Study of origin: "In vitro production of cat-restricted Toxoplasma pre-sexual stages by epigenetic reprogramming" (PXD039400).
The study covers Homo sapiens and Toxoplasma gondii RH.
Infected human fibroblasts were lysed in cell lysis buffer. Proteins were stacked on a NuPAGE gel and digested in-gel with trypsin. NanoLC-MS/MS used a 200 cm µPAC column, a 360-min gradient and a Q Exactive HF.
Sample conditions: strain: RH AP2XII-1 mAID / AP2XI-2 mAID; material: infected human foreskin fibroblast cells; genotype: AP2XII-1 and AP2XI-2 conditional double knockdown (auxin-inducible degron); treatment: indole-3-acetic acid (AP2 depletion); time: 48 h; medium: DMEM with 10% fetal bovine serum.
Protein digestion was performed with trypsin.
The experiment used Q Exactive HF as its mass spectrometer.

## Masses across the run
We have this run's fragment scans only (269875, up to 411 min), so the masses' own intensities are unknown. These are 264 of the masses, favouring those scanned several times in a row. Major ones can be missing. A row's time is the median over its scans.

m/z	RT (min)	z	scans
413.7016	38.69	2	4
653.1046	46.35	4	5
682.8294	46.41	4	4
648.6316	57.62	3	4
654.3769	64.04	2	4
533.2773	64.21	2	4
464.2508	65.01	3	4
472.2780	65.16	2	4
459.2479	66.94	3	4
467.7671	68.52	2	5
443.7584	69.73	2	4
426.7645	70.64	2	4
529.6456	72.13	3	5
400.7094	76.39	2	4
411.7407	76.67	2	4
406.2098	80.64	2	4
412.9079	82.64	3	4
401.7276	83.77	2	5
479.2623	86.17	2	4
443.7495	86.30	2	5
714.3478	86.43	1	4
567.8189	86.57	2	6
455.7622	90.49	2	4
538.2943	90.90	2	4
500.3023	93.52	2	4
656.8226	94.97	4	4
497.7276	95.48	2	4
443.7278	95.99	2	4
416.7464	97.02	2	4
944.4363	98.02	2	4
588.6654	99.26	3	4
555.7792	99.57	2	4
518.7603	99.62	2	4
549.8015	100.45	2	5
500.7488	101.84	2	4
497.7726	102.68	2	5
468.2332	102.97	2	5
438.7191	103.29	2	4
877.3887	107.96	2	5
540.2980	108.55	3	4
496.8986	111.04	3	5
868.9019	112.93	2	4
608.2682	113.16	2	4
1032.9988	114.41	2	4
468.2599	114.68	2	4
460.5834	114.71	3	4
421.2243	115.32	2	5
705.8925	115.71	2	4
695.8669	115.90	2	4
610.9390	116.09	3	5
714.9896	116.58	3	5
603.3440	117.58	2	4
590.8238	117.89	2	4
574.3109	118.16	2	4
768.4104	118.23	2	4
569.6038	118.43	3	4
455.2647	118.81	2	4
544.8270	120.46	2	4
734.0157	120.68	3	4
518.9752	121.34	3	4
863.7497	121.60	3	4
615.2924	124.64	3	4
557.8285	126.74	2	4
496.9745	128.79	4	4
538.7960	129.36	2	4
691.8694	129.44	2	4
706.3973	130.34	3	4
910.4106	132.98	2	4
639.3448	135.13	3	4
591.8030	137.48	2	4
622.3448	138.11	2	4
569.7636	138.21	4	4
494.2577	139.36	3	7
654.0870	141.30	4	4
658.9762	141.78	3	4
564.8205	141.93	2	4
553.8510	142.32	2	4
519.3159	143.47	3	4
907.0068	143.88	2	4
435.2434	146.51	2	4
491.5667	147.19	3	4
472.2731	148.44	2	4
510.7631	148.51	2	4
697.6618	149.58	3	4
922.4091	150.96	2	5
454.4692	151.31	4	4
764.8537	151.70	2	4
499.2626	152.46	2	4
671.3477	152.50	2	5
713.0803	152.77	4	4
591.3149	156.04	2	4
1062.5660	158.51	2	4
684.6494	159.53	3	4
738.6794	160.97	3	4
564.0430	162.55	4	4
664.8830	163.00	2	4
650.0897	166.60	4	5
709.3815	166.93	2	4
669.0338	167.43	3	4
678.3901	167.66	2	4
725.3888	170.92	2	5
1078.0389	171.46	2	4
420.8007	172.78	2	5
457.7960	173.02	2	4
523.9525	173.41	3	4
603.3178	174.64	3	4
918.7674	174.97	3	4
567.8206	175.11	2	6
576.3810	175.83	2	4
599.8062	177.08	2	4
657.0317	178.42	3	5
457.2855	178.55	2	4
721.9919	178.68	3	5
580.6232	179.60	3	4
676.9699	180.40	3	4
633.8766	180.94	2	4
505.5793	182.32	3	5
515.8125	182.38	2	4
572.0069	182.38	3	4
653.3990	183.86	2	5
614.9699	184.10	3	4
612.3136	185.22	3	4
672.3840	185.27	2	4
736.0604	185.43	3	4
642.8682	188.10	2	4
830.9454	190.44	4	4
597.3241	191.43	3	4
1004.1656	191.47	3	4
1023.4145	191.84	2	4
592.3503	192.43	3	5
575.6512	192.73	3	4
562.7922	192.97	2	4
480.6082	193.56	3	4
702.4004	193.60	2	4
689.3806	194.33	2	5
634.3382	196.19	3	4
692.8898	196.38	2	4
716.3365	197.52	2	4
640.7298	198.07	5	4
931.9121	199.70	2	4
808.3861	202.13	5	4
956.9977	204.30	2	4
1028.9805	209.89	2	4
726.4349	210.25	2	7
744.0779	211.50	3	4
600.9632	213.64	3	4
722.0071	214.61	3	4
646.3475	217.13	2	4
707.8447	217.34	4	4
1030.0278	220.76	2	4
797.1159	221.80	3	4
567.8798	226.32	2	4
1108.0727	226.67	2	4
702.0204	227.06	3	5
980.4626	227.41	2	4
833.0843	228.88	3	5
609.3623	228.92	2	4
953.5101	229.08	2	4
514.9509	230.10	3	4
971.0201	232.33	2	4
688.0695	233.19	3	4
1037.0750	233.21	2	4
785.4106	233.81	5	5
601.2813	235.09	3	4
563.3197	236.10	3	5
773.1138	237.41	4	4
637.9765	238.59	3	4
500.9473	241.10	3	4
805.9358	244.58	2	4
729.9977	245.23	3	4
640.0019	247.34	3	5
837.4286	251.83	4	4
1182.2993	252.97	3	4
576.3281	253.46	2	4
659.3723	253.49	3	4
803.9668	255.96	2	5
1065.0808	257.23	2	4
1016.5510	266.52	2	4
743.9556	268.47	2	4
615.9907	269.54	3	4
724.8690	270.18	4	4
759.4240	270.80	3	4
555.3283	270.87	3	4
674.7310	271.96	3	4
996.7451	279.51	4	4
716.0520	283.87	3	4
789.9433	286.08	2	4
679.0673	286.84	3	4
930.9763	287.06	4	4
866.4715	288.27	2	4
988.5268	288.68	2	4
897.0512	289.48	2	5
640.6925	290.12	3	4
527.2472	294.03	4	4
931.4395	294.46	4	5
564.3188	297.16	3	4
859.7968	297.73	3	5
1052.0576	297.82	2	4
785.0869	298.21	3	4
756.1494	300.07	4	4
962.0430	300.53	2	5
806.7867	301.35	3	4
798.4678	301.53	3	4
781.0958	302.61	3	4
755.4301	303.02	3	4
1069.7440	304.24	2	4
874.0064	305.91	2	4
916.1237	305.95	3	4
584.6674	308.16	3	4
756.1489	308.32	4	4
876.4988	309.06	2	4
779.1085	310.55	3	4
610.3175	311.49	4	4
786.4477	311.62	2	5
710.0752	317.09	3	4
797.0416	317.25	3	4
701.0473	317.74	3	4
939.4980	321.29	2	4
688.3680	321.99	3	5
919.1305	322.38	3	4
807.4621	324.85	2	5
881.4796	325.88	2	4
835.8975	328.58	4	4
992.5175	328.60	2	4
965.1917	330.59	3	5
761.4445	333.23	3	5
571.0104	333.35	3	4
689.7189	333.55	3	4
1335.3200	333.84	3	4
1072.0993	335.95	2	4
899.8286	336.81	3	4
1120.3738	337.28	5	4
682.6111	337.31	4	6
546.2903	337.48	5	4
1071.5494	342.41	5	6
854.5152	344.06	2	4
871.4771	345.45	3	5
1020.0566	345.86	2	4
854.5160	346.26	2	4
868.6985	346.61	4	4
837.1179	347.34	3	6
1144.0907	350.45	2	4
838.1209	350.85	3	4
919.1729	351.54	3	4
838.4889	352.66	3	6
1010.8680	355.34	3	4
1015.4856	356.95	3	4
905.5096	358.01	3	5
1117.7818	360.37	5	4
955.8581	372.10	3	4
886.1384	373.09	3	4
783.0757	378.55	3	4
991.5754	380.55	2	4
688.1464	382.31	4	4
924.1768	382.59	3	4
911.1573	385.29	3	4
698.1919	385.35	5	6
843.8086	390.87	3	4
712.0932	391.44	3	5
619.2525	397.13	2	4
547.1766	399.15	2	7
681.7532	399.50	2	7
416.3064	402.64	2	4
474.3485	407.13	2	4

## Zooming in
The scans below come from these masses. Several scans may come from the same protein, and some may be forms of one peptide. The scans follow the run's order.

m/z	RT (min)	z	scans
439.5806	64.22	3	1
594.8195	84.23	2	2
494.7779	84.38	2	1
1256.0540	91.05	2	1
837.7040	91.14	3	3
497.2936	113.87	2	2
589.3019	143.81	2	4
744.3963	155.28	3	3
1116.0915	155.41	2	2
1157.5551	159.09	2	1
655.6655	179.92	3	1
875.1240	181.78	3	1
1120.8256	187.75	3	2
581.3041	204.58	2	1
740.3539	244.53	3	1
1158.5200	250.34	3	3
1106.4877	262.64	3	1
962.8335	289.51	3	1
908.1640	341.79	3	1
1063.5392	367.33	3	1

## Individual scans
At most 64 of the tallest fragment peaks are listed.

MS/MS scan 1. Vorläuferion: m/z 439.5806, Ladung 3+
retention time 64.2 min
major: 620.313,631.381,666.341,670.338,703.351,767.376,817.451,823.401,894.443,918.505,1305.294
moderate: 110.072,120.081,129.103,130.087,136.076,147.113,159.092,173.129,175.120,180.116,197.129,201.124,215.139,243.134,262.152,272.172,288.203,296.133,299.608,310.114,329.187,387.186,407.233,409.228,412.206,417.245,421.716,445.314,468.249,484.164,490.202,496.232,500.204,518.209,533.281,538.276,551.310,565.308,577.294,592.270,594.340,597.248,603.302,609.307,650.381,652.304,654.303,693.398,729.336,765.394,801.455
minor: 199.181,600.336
Peptide matches:
1. IEGVTWGEAVKK [99%]
From: EF-1 guanine nucleotide exchange domain-containing protein (TGVEG_226410, V4YX16, Toxoplasma gondii)
Peak labels: 129.103 -> y_1-H2O; 130.087 -> y_1-NH3; 147.113 -> y_1; 159.092 -> imm(W); 215.139 -> a_2; 243.134 -> b_2; 387.186 -> internal EGVT; 409.228 -> y_7++; 445.314 -> y_4; 577.294 -> b_11-NH3++; 631.381 -> y_6; 817.451 -> y_7; 918.505 -> y_8

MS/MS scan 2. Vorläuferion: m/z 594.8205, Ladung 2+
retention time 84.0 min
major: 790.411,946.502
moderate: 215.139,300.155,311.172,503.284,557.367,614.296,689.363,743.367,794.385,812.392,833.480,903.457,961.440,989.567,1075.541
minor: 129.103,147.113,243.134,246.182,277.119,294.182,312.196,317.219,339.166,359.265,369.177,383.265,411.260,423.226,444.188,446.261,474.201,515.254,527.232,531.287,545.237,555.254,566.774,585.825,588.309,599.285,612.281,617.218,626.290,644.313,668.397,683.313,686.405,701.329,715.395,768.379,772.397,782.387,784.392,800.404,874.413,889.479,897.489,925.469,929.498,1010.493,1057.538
Against scan 1, the neutral mass is about 128.09 Da lighter. Shared peaks include scan 1's b_2 and y_1. Shifted by that mass: scan 1's y_4 to 317.219 (y_3 here), y_6 to 503.284 (y_5 here), y_7 to 689.363 (y_6 here), y_8 to 790.411 (y_7 here).
Peptide matches:
1. IEGVTWGEAVK [99%]
From: EF-1 guanine nucleotide exchange domain-containing protein (TGVEG_226410, V4YX16, Toxoplasma gondii)
Peak labels: 129.103 -> y_1-H2O; 147.113 -> y_1; 215.139 -> a_2; 243.134 -> b_2; 246.182 -> y_2; 300.155 -> b_3; 317.219 -> y_3; 444.188 -> internal WGEA; 446.261 -> y_4; 474.201 -> internal TWGE; 503.284 -> y_5; 689.363 -> y_6; 743.367 -> b_7; 772.397 -> y_7-H2O; 790.411 -> y_7; 889.479 -> y_8; 946.502 -> y_9; 1057.538 -> y_10-H2O; 1075.541 -> y_10
Likely also present: QAGVFEPTIVK (2+), giving 359.265 -> y_3; 557.367 -> y_5; 686.405 -> y_6; 833.480 -> y_7; 989.567 -> y_9

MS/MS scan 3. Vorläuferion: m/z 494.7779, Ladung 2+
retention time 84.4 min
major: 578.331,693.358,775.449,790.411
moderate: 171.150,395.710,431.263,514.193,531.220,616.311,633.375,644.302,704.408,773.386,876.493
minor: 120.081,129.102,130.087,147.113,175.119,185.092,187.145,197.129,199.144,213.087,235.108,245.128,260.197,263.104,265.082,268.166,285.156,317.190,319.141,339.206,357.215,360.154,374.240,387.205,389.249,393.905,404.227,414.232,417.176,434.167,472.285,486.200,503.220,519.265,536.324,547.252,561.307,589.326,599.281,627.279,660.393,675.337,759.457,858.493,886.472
Peptide matches:
1. VVPDFGNLK [99%]
From: EF-1 guanine nucleotide exchange domain-containing protein (TGVEG_226410, V4YX16, Toxoplasma gondii)
Peak labels: 120.081 -> imm(F); 129.102 -> y_1-H2O; 130.087 -> y_1-NH3; 147.113 -> y_1; 171.150 -> a_2; 185.092 -> internal PD-CO; 197.129 -> internal VP; 199.144 -> b_2; 213.087 -> internal PD; 235.108 -> internal DF-CO; 260.197 -> y_2; 263.104 -> internal DF; 285.156 -> internal GNL; 319.141 -> internal FGN; 357.215 -> y_3-NH3; 360.154 -> internal PDF; 374.240 -> y_3; 395.710 -> y_7++; 414.232 -> y_4-NH3; 417.176 -> internal PDFG; 431.263 -> y_4; 434.167 -> internal DFGN; 531.220 -> internal PDFGN; 561.307 -> y_5-NH3; 578.331 -> y_5; 644.302 -> internal PDFGNL; 693.358 -> y_6; 773.386 -> y_7-NH3; 790.411 -> y_7

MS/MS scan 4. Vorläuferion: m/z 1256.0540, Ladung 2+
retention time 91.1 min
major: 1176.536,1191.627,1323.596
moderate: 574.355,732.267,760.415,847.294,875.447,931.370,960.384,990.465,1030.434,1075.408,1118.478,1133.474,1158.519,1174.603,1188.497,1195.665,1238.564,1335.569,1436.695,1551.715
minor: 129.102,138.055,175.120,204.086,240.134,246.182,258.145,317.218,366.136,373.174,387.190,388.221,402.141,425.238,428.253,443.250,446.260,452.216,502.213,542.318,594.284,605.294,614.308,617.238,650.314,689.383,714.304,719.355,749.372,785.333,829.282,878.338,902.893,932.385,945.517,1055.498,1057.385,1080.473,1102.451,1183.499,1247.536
Peptide matches:
1. KEEDDDDIDLFGEDDADKEAVK [99%]
From: EF-1 guanine nucleotide exchange domain-containing protein (TGVEG_226410, V4YX16, Toxoplasma gondii)
Peak labels: 129.102 -> y_1-H2O; 240.134 -> b_2-H2O; 246.182 -> y_2; 258.145 -> b_2; 317.218 -> y_3; 373.174 -> internal DKE; 387.190 -> b_3; 428.253 -> y_4-H2O; 446.260 -> y_4; 502.213 -> b_4; 574.355 -> y_5; 617.238 -> b_5; 689.383 -> y_6; 732.267 -> b_6; 760.415 -> y_7; 829.282 -> b_7-H2O; 847.294 -> b_7; 875.447 -> y_8; 932.385 -> a_8; 960.384 -> b_8; 990.465 -> y_9; 1057.385 -> b_9-H2O; 1075.408 -> b_9; 1118.478 -> y_20-H2O++; 1133.474 -> b_20++; 1158.519 -> y_11-H2O; 1176.536 -> y_11; 1183.499 -> y_21-NH3++; 1188.497 -> b_10; 1247.536 -> parent-NH3++; 1323.596 -> y_12; 1335.569 -> b_11; 1436.695 -> y_13; 1551.715 -> y_14

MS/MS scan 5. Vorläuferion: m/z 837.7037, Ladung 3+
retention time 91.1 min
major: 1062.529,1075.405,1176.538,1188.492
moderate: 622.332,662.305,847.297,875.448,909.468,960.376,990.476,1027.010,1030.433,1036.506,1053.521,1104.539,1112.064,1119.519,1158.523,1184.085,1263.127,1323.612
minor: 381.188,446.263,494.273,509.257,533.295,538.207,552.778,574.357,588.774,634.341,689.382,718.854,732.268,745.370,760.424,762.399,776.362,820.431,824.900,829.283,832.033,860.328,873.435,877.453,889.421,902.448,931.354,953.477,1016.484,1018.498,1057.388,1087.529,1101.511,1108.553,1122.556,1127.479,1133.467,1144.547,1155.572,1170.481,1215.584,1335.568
The same neutral mass as scan 4, at another charge and at about the same time. The peaks in common include scan 4's y_4, y_5, y_6, y_7, y_8, y_9, y_11 and y_12.
Peptide matches:
1. KEEDDDDIDLFGEDDADKEAVK [99%]
From: EF-1 guanine nucleotide exchange domain-containing protein (TGVEG_226410, V4YX16, Toxoplasma gondii)
Peak labels: 446.263 -> y_4; 538.207 -> b_9++; 574.357 -> y_5; 588.774 -> y_11++; 662.305 -> y_12++; 689.382 -> y_6; 718.854 -> y_13++; 732.268 -> b_6; 760.424 -> y_7; 776.362 -> y_14++; 829.283 -> b_7-H2O; 832.033 -> parent-NH3+++; 847.297 -> b_7; 875.448 -> y_8; 960.376 -> b_8; 990.476 -> y_9; 1057.388 -> b_9-H2O; 1075.405 -> b_9; 1101.511 -> y_10-H2O; 1119.519 -> y_10; 1127.479 -> y_20++; 1133.467 -> b_20++; 1158.523 -> y_11-H2O; 1170.481 -> b_10-H2O; 1176.538 -> y_11; 1188.492 -> b_10; 1323.612 -> y_12; 1335.568 -> b_11

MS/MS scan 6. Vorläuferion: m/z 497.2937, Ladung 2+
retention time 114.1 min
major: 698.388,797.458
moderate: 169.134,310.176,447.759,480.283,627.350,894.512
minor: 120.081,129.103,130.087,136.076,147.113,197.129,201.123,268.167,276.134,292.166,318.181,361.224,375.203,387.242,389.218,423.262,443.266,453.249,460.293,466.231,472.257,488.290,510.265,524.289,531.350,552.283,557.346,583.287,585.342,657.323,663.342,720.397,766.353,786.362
Peptide matches:
1. VPVAFGLYK [99%]
From: EF-1 guanine nucleotide exchange domain-containing protein (TGVEG_226410, V4YX16, Toxoplasma gondii)
Peak labels: 120.081 -> imm(F); 129.103 -> y_1-H2O; 130.087 -> y_1-NH3; 136.076 -> imm(Y); 147.113 -> y_1; 169.134 -> a_2; 197.129 -> b_2; 268.167 -> internal PVA; 276.134 -> internal AFG; 292.166 -> y_2-H2O; 310.176 -> y_2; 318.181 -> internal VAF; 375.203 -> internal VAFG; 389.218 -> internal AFGL; 423.262 -> y_3; 447.759 -> y_8++; 472.257 -> internal PVAFG; 480.283 -> y_4; 488.290 -> parent-H2O++; 585.342 -> internal PVAFGL; 627.350 -> y_5; 698.388 -> y_6; 797.458 -> y_7; 894.512 -> y_8

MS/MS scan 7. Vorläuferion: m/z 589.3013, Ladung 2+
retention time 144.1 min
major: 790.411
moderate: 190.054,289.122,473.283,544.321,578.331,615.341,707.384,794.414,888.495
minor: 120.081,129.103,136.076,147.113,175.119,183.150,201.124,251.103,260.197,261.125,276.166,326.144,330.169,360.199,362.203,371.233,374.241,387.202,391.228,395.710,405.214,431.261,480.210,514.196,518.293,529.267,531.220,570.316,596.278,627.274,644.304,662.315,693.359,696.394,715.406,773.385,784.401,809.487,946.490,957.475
Compared with scan 3, this peptide measures about 189.05 Da heavier. Recurring here: that scan's y_1, y_2, y_3, y_4, y_5, y_6, y_7 and y_7++.
Peptide matches:
1. (+42.01)-M(+15.99)VVPDFGNLK [99%]
From: EF-1 guanine nucleotide exchange domain-containing protein (TGVEG_226410, V4YX16, Toxoplasma gondii)
Peak labels: 120.081 -> imm(F); 129.103 -> y_1-H2O; 147.113 -> y_1; 190.054 -> b_1; 260.197 -> y_2; 261.125 -> a_2; 289.122 -> b_2; 360.199 -> a_3; 374.241 -> y_3; 395.710 -> y_7++; 431.261 -> y_4; 531.220 -> internal PDFGN; 578.331 -> y_5; 644.304 -> internal PDFGNL; 693.359 -> y_6; 773.385 -> y_7-NH3; 790.411 -> y_7
Likely also present: IPIKLEDYSYALGQR (3+), giving 175.119 -> y_1; 473.283 -> y_4; 544.321 -> y_5; 707.384 -> y_6; 794.414 -> y_7; 957.475 -> y_8

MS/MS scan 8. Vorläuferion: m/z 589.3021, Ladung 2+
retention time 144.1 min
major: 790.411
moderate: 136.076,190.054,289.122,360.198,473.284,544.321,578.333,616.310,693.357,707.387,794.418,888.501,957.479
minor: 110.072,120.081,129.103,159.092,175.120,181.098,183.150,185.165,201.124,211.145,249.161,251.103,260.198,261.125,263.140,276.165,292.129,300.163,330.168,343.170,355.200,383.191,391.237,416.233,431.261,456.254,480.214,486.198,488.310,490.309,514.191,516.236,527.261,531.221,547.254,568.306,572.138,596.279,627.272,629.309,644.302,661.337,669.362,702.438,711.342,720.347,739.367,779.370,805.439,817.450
Same precursor as scan 7 and at about the same time. Recurring here: scan 7's b_1, b_2, y_2, y_4, y_5, y_6 and y_7.
Peptide matches:
1. (+42.01)-M(+15.99)VVPDFGNLK [99%]
From: EF-1 guanine nucleotide exchange domain-containing protein (TGVEG_226410, V4YX16, Toxoplasma gondii)
Peak labels: 120.081 -> imm(F); 129.103 -> y_1-H2O; 190.054 -> b_1; 260.198 -> y_2; 261.125 -> a_2; 289.122 -> b_2; 360.198 -> a_3; 431.261 -> y_4; 531.221 -> internal PDFGN; 578.333 -> y_5; 644.302 -> internal PDFGNL; 693.357 -> y_6; 790.411 -> y_7
Likely also present: IPIKLEDYSYALGQR (3+), giving 175.120 -> y_1; 211.145 -> b_2; 473.284 -> y_4; 544.321 -> y_5; 707.387 -> y_6; 794.418 -> y_7; 957.479 -> y_8

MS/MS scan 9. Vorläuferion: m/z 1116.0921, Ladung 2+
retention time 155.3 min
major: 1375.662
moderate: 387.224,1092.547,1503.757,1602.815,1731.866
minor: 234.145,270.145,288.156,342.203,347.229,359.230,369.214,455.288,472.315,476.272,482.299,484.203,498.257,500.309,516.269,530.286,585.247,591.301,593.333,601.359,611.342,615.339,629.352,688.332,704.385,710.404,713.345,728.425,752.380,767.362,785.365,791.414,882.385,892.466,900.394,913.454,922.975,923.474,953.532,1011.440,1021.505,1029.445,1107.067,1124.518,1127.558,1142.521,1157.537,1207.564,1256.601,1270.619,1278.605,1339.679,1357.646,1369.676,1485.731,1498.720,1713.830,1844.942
Peptide matches:
1. SSLVIEVKPADAETSLDEISK [99%]
From: EF-1 guanine nucleotide exchange domain-containing protein (TGVEG_226410, V4YX16, Toxoplasma gondii)
Peak labels: 234.145 -> y_2; 270.145 -> b_3-H2O; 288.156 -> b_3; 342.203 -> internal VIE; 347.229 -> y_3; 359.230 -> a_4; 369.214 -> b_4-H2O; 387.224 -> b_4; 455.288 -> internal LVIE; 472.315 -> a_5; 476.272 -> y_4; 482.299 -> b_5-H2O; 484.203 -> internal PADAE; 500.309 -> b_5; 591.301 -> y_5; 601.359 -> a_6; 611.342 -> b_6-H2O; 629.352 -> b_6; 688.332 -> y_13++; 704.385 -> y_6; 710.404 -> b_7-H2O; 728.425 -> b_7; 752.380 -> y_14++; 791.414 -> y_7; 892.466 -> y_8; 922.975 -> y_17++; 923.474 -> y_17++ isotope; 1021.505 -> y_9; 1092.547 -> y_10; 1207.564 -> y_11; 1278.605 -> y_12; 1357.646 -> y_13-H2O; 1375.662 -> y_13; 1485.731 -> y_14-H2O; 1503.757 -> y_14; 1602.815 -> y_15; 1731.866 -> y_16; 1844.942 -> y_17

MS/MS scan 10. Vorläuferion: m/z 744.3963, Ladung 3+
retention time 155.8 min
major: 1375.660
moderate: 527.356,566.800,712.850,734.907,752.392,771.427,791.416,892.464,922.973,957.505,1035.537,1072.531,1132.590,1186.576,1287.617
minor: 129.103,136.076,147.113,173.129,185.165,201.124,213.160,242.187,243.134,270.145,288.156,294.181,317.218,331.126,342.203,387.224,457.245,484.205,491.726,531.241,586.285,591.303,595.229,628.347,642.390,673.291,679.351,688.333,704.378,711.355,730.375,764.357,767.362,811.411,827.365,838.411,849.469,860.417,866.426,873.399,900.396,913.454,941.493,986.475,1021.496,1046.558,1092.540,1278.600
The same neutral mass as scan 9, in a different charge state and at about the same time. Recurring here: scan 9's y_8, y_9, y_10, y_12, y_13, y_13++, y_14++ and y_17++.
Peptide matches:
1. SSLVIEVKPADAETSLDEISK [99%]
From: EF-1 guanine nucleotide exchange domain-containing protein (TGVEG_226410, V4YX16, Toxoplasma gondii)
Peak labels: 129.103 -> y_1-H2O; 147.113 -> y_1; 270.145 -> b_3-H2O; 288.156 -> b_3; 342.203 -> internal VIE; 387.224 -> b_4; 484.205 -> internal PADAE; 591.303 -> y_5; 688.333 -> y_13++; 704.378 -> y_6; 752.392 -> y_14++; 791.416 -> y_7; 866.426 -> y_16++; 892.464 -> y_8; 922.973 -> y_17++; 1021.496 -> y_9; 1092.540 -> y_10; 1278.600 -> y_12; 1375.660 -> y_13
Likely also present: SLTNDWEDPLAVK (2+), giving 201.124 -> b_2; 317.218 -> y_3; 527.356 -> y_5; 531.241 -> b_5; 771.427 -> y_7; 957.505 -> y_8; 1072.531 -> y_9; 1186.576 -> y_10; 1287.617 -> y_11

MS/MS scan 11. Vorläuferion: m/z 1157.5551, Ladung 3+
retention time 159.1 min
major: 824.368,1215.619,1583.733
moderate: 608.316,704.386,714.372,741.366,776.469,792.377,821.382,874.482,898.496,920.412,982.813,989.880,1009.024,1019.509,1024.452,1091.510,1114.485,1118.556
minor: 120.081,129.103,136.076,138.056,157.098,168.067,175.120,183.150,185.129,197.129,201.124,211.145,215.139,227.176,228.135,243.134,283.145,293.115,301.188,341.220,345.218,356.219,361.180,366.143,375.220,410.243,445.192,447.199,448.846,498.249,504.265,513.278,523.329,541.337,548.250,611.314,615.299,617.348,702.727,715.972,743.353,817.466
Peptide matches:
1. VGALLSEYYNLDEDNAGDSVQPPSGGVAHPSGPR with an M+2 precursor [55%]
From: Vps51/Vps67 domain containing protein,putative (BN1205_106970, B6KR65, Toxoplasma gondii), if the peptide is right
Peak labels: 129.103 -> a_2; 136.076 -> imm(Y); 157.098 -> b_2; 175.120 -> y_1; 228.135 -> b_3; 341.220 -> b_4; 513.278 -> y_5; 523.329 -> b_6-H2O; 541.337 -> b_6; 608.316 -> y_13++; 1215.619 -> y_13

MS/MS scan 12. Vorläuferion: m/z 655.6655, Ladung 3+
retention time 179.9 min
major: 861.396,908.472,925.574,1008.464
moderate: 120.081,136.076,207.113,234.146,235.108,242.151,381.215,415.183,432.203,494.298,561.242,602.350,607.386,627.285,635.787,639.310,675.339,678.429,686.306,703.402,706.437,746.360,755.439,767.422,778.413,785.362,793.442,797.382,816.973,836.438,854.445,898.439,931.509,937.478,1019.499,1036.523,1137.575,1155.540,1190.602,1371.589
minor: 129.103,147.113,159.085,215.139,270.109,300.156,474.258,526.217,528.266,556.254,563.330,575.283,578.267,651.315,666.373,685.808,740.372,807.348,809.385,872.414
Peptide matches:
1. SFITGYSATQDDAIIFSK with an M+1 precursor [99%]
From: EF-1 guanine nucleotide exchange domain-containing protein (TGVEG_226410, V4YX16, Toxoplasma gondii)
Peak labels: 120.081 -> imm(F); 129.103 -> y_1-H2O; 136.076 -> imm(Y); 147.113 -> y_1; 207.113 -> a_2; 234.146 -> y_2; 235.108 -> b_2; 300.156 -> internal DAI; 381.215 -> y_3; 415.183 -> internal DDAI; 494.298 -> y_4; 607.386 -> y_5; 651.315 -> b_6-H2O; 678.429 -> y_6; 793.442 -> y_7; 809.385 -> b_8-H2O; 908.472 -> y_8; 1019.499 -> y_9-NH3; 1036.523 -> y_9; 1137.575 -> y_10; 1190.602 -> y_11-H2O

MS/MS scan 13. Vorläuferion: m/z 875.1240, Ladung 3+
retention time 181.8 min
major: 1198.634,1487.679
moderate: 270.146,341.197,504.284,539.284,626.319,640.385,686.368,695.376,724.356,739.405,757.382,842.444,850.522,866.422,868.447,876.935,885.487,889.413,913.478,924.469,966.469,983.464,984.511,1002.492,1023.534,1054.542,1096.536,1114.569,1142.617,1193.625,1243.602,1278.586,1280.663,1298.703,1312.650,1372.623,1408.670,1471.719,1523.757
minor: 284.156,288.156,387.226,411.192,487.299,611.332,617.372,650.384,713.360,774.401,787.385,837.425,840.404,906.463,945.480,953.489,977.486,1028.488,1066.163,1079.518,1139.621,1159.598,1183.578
Peptide matches:
1. SSLVIEVKPADAETSLDEISKLC(+47.98)K [35%]
From: EF-1 guanine nucleotide exchange domain-containing protein (TGVEG_226410, V4YX16, Toxoplasma gondii), if the peptide is right
Peak labels: 270.146 -> y_4++; 288.156 -> b_3; 387.226 -> b_4; 411.192 -> y_3; 504.284 -> b_10-NH3++; 539.284 -> y_4; 611.332 -> b_6-H2O; 626.319 -> y_5; 739.405 -> y_6; 868.447 -> y_7; 983.464 -> y_8; 1079.518 -> y_9-NH3; 1096.536 -> y_9; 1139.621 -> b_11; 1159.598 -> y_21-H2O++; 1183.578 -> y_10; 1193.625 -> b_12-NH3

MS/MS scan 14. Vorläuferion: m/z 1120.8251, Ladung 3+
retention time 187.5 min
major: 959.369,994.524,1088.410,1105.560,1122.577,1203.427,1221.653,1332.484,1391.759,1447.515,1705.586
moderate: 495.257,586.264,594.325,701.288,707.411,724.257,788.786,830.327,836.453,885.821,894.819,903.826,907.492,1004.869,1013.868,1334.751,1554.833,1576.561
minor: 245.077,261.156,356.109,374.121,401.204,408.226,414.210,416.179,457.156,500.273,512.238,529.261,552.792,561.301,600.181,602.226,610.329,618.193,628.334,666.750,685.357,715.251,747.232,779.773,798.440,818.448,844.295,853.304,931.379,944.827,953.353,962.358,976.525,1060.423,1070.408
Peptide matches:
1. RQEGDDEEEDEDEETYGLVQSAEIVSFNK [99%]
From: EF-1 guanine nucleotide exchange domain-containing protein (TGVEG_226410, V4YX16, Toxoplasma gondii)
Peak labels: 245.077 -> internal DE; 261.156 -> y_2; 356.109 -> internal DEE-H2O; 374.121 -> internal DEE; 401.204 -> internal SAEI; 408.226 -> y_3; 414.210 -> b_3; 416.179 -> internal QSAE; 495.257 -> y_4; 552.792 -> y_10-H2O++; 586.264 -> b_5; 594.325 -> y_5; 602.226 -> b_10++; 666.750 -> b_11++; 701.288 -> b_6; 707.411 -> y_6; 715.251 -> b_12-H2O++; 724.257 -> b_12++; 779.773 -> b_13-H2O++; 788.786 -> b_13++; 818.448 -> y_7-H2O; 830.327 -> b_7; 836.453 -> y_7; 844.295 -> b_14-H2O++; 853.304 -> b_14++; 894.819 -> b_15-H2O++; 903.826 -> b_15++; 907.492 -> y_8; 931.379 -> a_8; 959.369 -> b_8; 976.525 -> y_9-H2O; 994.524 -> y_9; 1004.869 -> b_17-H2O++; 1013.868 -> b_17++; 1060.423 -> a_9; 1070.408 -> b_18++; 1088.410 -> b_9; 1105.560 -> y_10-NH3; 1122.577 -> y_10; 1203.427 -> b_10; 1221.653 -> y_11; 1332.484 -> b_11; 1334.751 -> y_12; 1391.759 -> y_13; 1447.515 -> b_12; 1554.833 -> y_14; 1576.561 -> b_13; 1705.586 -> b_14

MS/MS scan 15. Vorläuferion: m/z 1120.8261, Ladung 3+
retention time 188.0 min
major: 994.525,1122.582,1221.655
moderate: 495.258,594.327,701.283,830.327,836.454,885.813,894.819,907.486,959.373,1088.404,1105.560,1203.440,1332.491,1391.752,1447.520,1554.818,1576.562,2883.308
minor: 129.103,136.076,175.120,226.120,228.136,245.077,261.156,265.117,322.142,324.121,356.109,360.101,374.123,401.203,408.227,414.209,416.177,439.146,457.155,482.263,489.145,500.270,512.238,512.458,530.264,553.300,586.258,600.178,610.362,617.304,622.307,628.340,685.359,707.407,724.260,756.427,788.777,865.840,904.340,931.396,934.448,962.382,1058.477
Same precursor as scan 14. Recurring here: scan 14's y_6, y_7, y_8, y_9, y_10, y_11, y_13 and y_14.
Peptide matches:
1. RQEGDDEEEDEDEETYGLVQSAEIVSFNK [99%]
From: EF-1 guanine nucleotide exchange domain-containing protein (TGVEG_226410, V4YX16, Toxoplasma gondii)
Peak labels: 129.103 -> y_1-H2O; 136.076 -> imm(Y); 228.136 -> internal VQ; 245.077 -> internal DE; 261.156 -> y_2; 265.117 -> internal TY; 322.142 -> internal TYG; 356.109 -> internal DEE-H2O; 374.123 -> internal DEE; 401.203 -> internal SAEI; 408.227 -> y_3; 414.209 -> b_3; 416.177 -> internal QSAE; 489.145 -> internal DDEE; 495.258 -> y_4; 586.258 -> b_5; 594.327 -> y_5; 701.283 -> b_6; 707.407 -> y_6; 724.260 -> b_12++; 788.777 -> b_13++; 830.327 -> b_7; 836.454 -> y_7; 894.819 -> b_15-H2O++; 907.486 -> y_8; 959.373 -> b_8; 994.525 -> y_9; 1088.404 -> b_9; 1105.560 -> y_10-NH3; 1122.582 -> y_10; 1203.440 -> b_10; 1221.655 -> y_11; 1332.491 -> b_11; 1391.752 -> y_13; 1447.520 -> b_12; 1554.818 -> y_14; 1576.562 -> b_13

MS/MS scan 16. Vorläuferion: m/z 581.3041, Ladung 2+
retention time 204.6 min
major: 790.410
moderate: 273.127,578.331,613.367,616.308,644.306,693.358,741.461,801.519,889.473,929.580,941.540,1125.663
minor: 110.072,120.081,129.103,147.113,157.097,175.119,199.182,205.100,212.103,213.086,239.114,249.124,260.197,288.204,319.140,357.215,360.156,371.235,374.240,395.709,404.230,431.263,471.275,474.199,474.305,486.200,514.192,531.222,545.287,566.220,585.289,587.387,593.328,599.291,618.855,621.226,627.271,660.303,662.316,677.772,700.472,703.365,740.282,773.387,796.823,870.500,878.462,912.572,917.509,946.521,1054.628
Against scan 7, this peptide measures about 15.99 Da lighter. The peaks in common include that scan's y_1, y_2, y_3, y_4, y_5, y_6, y_7 and y_7++. Moved by the same mass: that scan's b_2 to 273.127.
Peptide matches:
1. (+42.01)-MVVPDFGNLK [99%]
From: EF-1 guanine nucleotide exchange domain-containing protein (TGVEG_226410, V4YX16, Toxoplasma gondii)
Peak labels: 120.081 -> imm(F); 129.103 -> y_1-H2O; 147.113 -> y_1; 260.197 -> y_2; 273.127 -> b_2; 319.140 -> internal FGN; 357.215 -> y_3-NH3; 360.156 -> internal PDF; 374.240 -> y_3; 395.709 -> y_7++; 431.263 -> y_4; 531.222 -> internal PDFGN; 578.331 -> y_5; 644.306 -> internal PDFGNL; 693.358 -> y_6; 773.387 -> y_7-NH3; 790.410 -> y_7; 889.473 -> y_8

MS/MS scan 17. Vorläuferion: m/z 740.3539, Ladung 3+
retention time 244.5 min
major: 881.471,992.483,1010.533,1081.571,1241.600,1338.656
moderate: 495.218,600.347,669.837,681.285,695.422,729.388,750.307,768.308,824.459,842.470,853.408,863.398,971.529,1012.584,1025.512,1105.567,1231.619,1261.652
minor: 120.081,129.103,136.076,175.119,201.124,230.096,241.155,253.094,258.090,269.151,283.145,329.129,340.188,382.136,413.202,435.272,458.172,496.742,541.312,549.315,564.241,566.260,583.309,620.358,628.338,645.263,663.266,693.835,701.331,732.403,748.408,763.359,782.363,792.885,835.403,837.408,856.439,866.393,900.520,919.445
Peptide matches:
1. HDELADSLPC(+57.02)AEGEFIFLR [99%]
From: 5'-3' exoribonuclease 2 (XRN2, Q9H0D6, Homo sapiens)
Peak labels: 120.081 -> imm(F); 175.119 -> y_1; 201.124 -> internal SL; 230.096 -> internal PC(+57.02)-CO; 253.094 -> b_2; 258.090 -> internal PC(+57.02); 329.129 -> internal PC(+57.02)A; 382.136 -> b_3; 413.202 -> internal DSLP; 435.272 -> y_3; 458.172 -> internal PC(+57.02)AE; 495.218 -> b_4; 566.260 -> b_5; 663.266 -> b_6-H2O; 669.837 -> y_11++; 681.285 -> b_6; 695.422 -> y_5; 750.307 -> b_7-H2O; 768.308 -> b_7; 824.459 -> y_6; 863.398 -> b_8-H2O; 1010.533 -> y_8; 1081.571 -> y_9; 1241.600 -> y_10; 1338.656 -> y_11

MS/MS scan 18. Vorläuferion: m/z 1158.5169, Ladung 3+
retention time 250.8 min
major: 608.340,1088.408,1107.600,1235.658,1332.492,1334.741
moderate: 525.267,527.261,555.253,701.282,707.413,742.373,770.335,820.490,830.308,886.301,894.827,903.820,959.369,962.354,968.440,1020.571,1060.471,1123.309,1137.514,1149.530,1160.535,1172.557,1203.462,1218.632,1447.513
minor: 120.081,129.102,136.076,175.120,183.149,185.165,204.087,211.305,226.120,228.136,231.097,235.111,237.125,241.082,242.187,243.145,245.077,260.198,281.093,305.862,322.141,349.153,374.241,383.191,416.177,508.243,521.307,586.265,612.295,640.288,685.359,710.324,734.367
Relative to scan 15, the neutral mass is about 113.07 Da heavier. Recurring here: scan 15's b_5, b_6, b_8, b_9, b_10, b_11 and b_12. Shifted by that mass: scan 15's y_3 to 521.307 (y_4 here), y_4 to 608.340 (y_5 here), y_5 to 707.413 (y_6 here), y_6 to 820.490 (y_7 here), y_8 to 1020.571 (y_9 here).
Peptide matches:
1. RQEGDDEEEDEDEETYGLVQSAEIVSFNKL [99%]
From: EF-1 guanine nucleotide exchange domain-containing protein (TGVEG_226410, V4YX16, Toxoplasma gondii)
Peak labels: 120.081 -> imm(F); 136.076 -> imm(Y); 228.136 -> internal VQ; 231.097 -> internal ET; 242.187 -> y_2-H2O; 243.145 -> internal NK; 245.077 -> internal DE; 260.198 -> y_2; 322.141 -> internal TYG; 349.153 -> internal SFN; 374.241 -> y_3; 416.177 -> internal QSAE; 521.307 -> y_4; 586.265 -> b_5; 608.340 -> y_5; 701.282 -> b_6; 707.413 -> y_6; 820.490 -> y_7; 894.827 -> b_15-H2O++; 903.820 -> b_15++; 959.369 -> b_8; 1020.571 -> y_9; 1088.408 -> b_9; 1107.600 -> y_10; 1203.462 -> b_10; 1218.632 -> y_11-NH3; 1235.658 -> y_11; 1332.492 -> b_11; 1334.741 -> y_12; 1447.513 -> b_12

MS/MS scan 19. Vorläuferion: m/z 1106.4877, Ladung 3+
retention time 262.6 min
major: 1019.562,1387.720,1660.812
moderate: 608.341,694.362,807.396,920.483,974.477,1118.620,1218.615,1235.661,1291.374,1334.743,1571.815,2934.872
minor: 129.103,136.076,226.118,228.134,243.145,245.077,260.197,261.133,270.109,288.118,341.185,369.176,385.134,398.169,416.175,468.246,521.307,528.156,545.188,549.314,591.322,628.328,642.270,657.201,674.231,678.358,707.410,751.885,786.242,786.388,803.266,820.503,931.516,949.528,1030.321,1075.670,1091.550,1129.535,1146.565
Relative to scan 18, this peptide measures about 156.09 Da lighter. Shared peaks include that scan's y_2, y_4, y_5, y_6, y_7, y_11 and y_12. Shifted by that mass: scan 18's b_6 to 545.188 (b_5 here), b_8 to 803.266 (b_7 here).
Peptide matches:
1. QEGDDEEEDEDEETYGLVQSAEIVSFNKL [90%]
From: EF-1 guanine nucleotide exchange domain-containing protein (TGVEG_226410, V4YX16, Toxoplasma gondii)
Peak labels: 136.076 -> imm(Y); 260.197 -> y_2; 270.109 -> internal SAE-H2O; 288.118 -> internal SAE; 416.175 -> internal QSAE; 521.307 -> y_4; 528.156 -> b_5-NH3; 545.188 -> b_5; 591.322 -> y_5-NH3; 608.341 -> y_5; 657.201 -> b_6-NH3; 674.231 -> b_6; 707.410 -> y_6; 786.242 -> b_7-NH3; 803.266 -> b_7; 820.503 -> y_7; 931.516 -> y_8-H2O; 949.528 -> y_8; 1030.321 -> b_9-NH3; 1218.615 -> y_11-NH3; 1235.661 -> y_11; 1334.743 -> y_12

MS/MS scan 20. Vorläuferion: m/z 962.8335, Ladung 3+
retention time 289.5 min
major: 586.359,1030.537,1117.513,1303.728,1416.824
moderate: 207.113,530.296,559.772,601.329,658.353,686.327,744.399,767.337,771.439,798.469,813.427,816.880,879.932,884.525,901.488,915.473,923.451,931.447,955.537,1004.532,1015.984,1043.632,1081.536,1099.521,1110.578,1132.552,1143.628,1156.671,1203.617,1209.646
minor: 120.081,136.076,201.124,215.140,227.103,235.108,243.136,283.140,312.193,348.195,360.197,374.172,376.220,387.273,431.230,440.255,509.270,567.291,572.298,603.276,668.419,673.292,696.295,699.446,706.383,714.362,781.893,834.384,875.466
Peptide matches:
1. SFITGYSATQDDAIIFSK(+57.02)LLGAPNATK [40%]
From: EF-1 guanine nucleotide exchange domain-containing protein (TGVEG_226410, V4YX16, Toxoplasma gondii), if the peptide is right
Peak labels: 120.081 -> imm(F); 136.076 -> imm(Y); 207.113 -> a_2; 235.108 -> b_2; 283.140 -> internal APN; 348.195 -> b_3; 431.230 -> b_4-H2O; 530.296 -> y_5; 601.329 -> y_6; 658.353 -> y_7; 771.439 -> y_8; 884.525 -> y_9; 1156.671 -> y_11; 1303.728 -> y_12; 1416.824 -> y_13

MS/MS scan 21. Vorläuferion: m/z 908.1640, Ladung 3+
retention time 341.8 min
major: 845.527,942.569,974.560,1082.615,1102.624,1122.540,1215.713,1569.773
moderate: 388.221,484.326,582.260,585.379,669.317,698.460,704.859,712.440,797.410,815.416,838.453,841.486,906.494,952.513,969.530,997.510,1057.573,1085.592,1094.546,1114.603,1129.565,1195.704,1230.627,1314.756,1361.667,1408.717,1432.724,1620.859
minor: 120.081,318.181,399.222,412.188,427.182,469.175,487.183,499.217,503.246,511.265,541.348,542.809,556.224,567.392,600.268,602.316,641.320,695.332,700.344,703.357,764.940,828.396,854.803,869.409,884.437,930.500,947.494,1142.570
Peptide matches:
1. LKPEAEELSPDGAAVLQEFLTPVLR [90%]
From: Vps51/Vps67 domain containing protein,putative (BN1205_106970, B6KR65, Toxoplasma gondii)
Peak labels: 120.081 -> imm(F); 427.182 -> internal PEAE; 484.326 -> y_4; 542.809 -> y_9-H2O++; 556.224 -> internal PEAEE; 585.379 -> y_5; 698.460 -> y_6; 704.859 -> b_14++; 797.410 -> b_7; 845.527 -> y_7; 969.530 -> a_9; 974.560 -> y_8; 997.510 -> b_9; 1085.592 -> y_9-NH3; 1102.624 -> y_9; 1215.713 -> y_10; 1314.756 -> y_11; 1408.717 -> b_14; 1620.859 -> b_16

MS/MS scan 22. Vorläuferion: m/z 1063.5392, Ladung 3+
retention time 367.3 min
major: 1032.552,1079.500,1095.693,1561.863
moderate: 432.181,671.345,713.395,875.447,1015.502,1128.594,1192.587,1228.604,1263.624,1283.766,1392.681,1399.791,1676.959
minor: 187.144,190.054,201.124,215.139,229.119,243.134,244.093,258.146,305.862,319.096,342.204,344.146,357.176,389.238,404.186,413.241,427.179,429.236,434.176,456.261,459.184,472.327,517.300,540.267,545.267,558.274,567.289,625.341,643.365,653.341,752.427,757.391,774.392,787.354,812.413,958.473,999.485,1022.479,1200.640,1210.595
Peptide matches:
1. TILDDIVNTNEIVDQIEALGM(+15.99)TQEQLEK [90%]
From: EF-1 guanine nucleotide exchange domain-containing protein (TGVEG_226410, V4YX16, Toxoplasma gondii)
Peak labels: 187.144 -> a_2; 215.139 -> b_2; 258.146 -> y_2-H2O; 342.204 -> internal ILD; 344.146 -> internal LDD; 357.176 -> internal NEI; 389.238 -> y_3; 459.184 -> internal NTNE; 517.300 -> y_4; 540.267 -> b_5-H2O; 558.274 -> b_5; 653.341 -> b_6-H2O; 752.427 -> b_7-H2O; 774.392 -> y_6; 875.447 -> y_7; 1015.502 -> y_9-CH4SO; 1022.479 -> y_8; 1079.500 -> y_9; 1128.594 -> y_10-CH4SO; 1192.587 -> y_10; 1210.595 -> b_11-H2O; 1228.604 -> b_11; 1263.624 -> y_11; 1392.681 -> y_12

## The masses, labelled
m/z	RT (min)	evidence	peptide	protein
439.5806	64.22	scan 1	IEGVTWGEAVKK	EF-1 guanine nucleotide exchange domain-containing protein (V4YX16)
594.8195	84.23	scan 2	IEGVTWGEAVK	EF-1 guanine nucleotide exchange domain-containing protein (V4YX16)
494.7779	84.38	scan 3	VVPDFGNLK	EF-1 guanine nucleotide exchange domain-containing protein (V4YX16)
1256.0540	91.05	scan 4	KEEDDDDIDLFGEDDADKEAVK	EF-1 guanine nucleotide exchange domain-containing protein (V4YX16)
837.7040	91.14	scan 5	KEEDDDDIDLFGEDDADKEAVK	EF-1 guanine nucleotide exchange domain-containing protein (V4YX16)
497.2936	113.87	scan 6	VPVAFGLYK	EF-1 guanine nucleotide exchange domain-containing protein (V4YX16)
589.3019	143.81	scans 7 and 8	(+42.01)-M(+15.99)VVPDFGNLK	EF-1 guanine nucleotide exchange domain-containing protein (V4YX16)
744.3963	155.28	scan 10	SSLVIEVKPADAETSLDEISK	EF-1 guanine nucleotide exchange domain-containing protein (V4YX16)
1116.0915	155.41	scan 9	SSLVIEVKPADAETSLDEISK	EF-1 guanine nucleotide exchange domain-containing protein (V4YX16)
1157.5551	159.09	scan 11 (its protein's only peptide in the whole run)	VGALLSEYYNLDEDNAGDSVQPPSGGVAHPSGPR with an M+2 precursor (uncertain)	Vps51/Vps67 domain containing protein,putative (B6KR65), if the peptide is right (rests on one peptide)
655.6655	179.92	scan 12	SFITGYSATQDDAIIFSK with an M+1 precursor	EF-1 guanine nucleotide exchange domain-containing protein (V4YX16)
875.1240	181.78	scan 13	SSLVIEVKPADAETSLDEISKLC(+47.98)K (only a guess)	EF-1 guanine nucleotide exchange domain-containing protein (V4YX16), if the peptide is right
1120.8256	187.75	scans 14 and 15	RQEGDDEEEDEDEETYGLVQSAEIVSFNK	EF-1 guanine nucleotide exchange domain-containing protein (V4YX16)
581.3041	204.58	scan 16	(+42.01)-MVVPDFGNLK	EF-1 guanine nucleotide exchange domain-containing protein (V4YX16)
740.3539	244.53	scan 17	HDELADSLPC(+57.02)AEGEFIFLR	XRN2
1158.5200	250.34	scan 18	RQEGDDEEEDEDEETYGLVQSAEIVSFNKL	EF-1 guanine nucleotide exchange domain-containing protein (V4YX16)
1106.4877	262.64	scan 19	QEGDDEEEDEDEETYGLVQSAEIVSFNKL	EF-1 guanine nucleotide exchange domain-containing protein (V4YX16)
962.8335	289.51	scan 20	SFITGYSATQDDAIIFSK(+57.02)LLGAPNATK (only a guess)	EF-1 guanine nucleotide exchange domain-containing protein (V4YX16), if the peptide is right
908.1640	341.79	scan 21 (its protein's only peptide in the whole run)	LKPEAEELSPDGAAVLQEFLTPVLR	Vps51/Vps67 domain containing protein,putative (B6KR65) (rests on one peptide)
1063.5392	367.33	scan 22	TILDDIVNTNEIVDQIEALGM(+15.99)TQEQLEK	EF-1 guanine nucleotide exchange domain-containing protein (V4YX16)

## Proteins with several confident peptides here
- Scans 1, 2, 3, 4, 5, 6, 7, 8, 9, 10, 12, 14, 15, 16, 18, 19 and 22: 12 peptides of EF-1 guanine nucleotide exchange domain-containing protein (TGVEG_226410, V4YX16, Toxoplasma gondii). These scans cover residues 108-117, 133-150, 193-214, 236-256, 263-283, 289-316 and 320-349 of its 349 residues. Scans 13 and 20 may belong here too.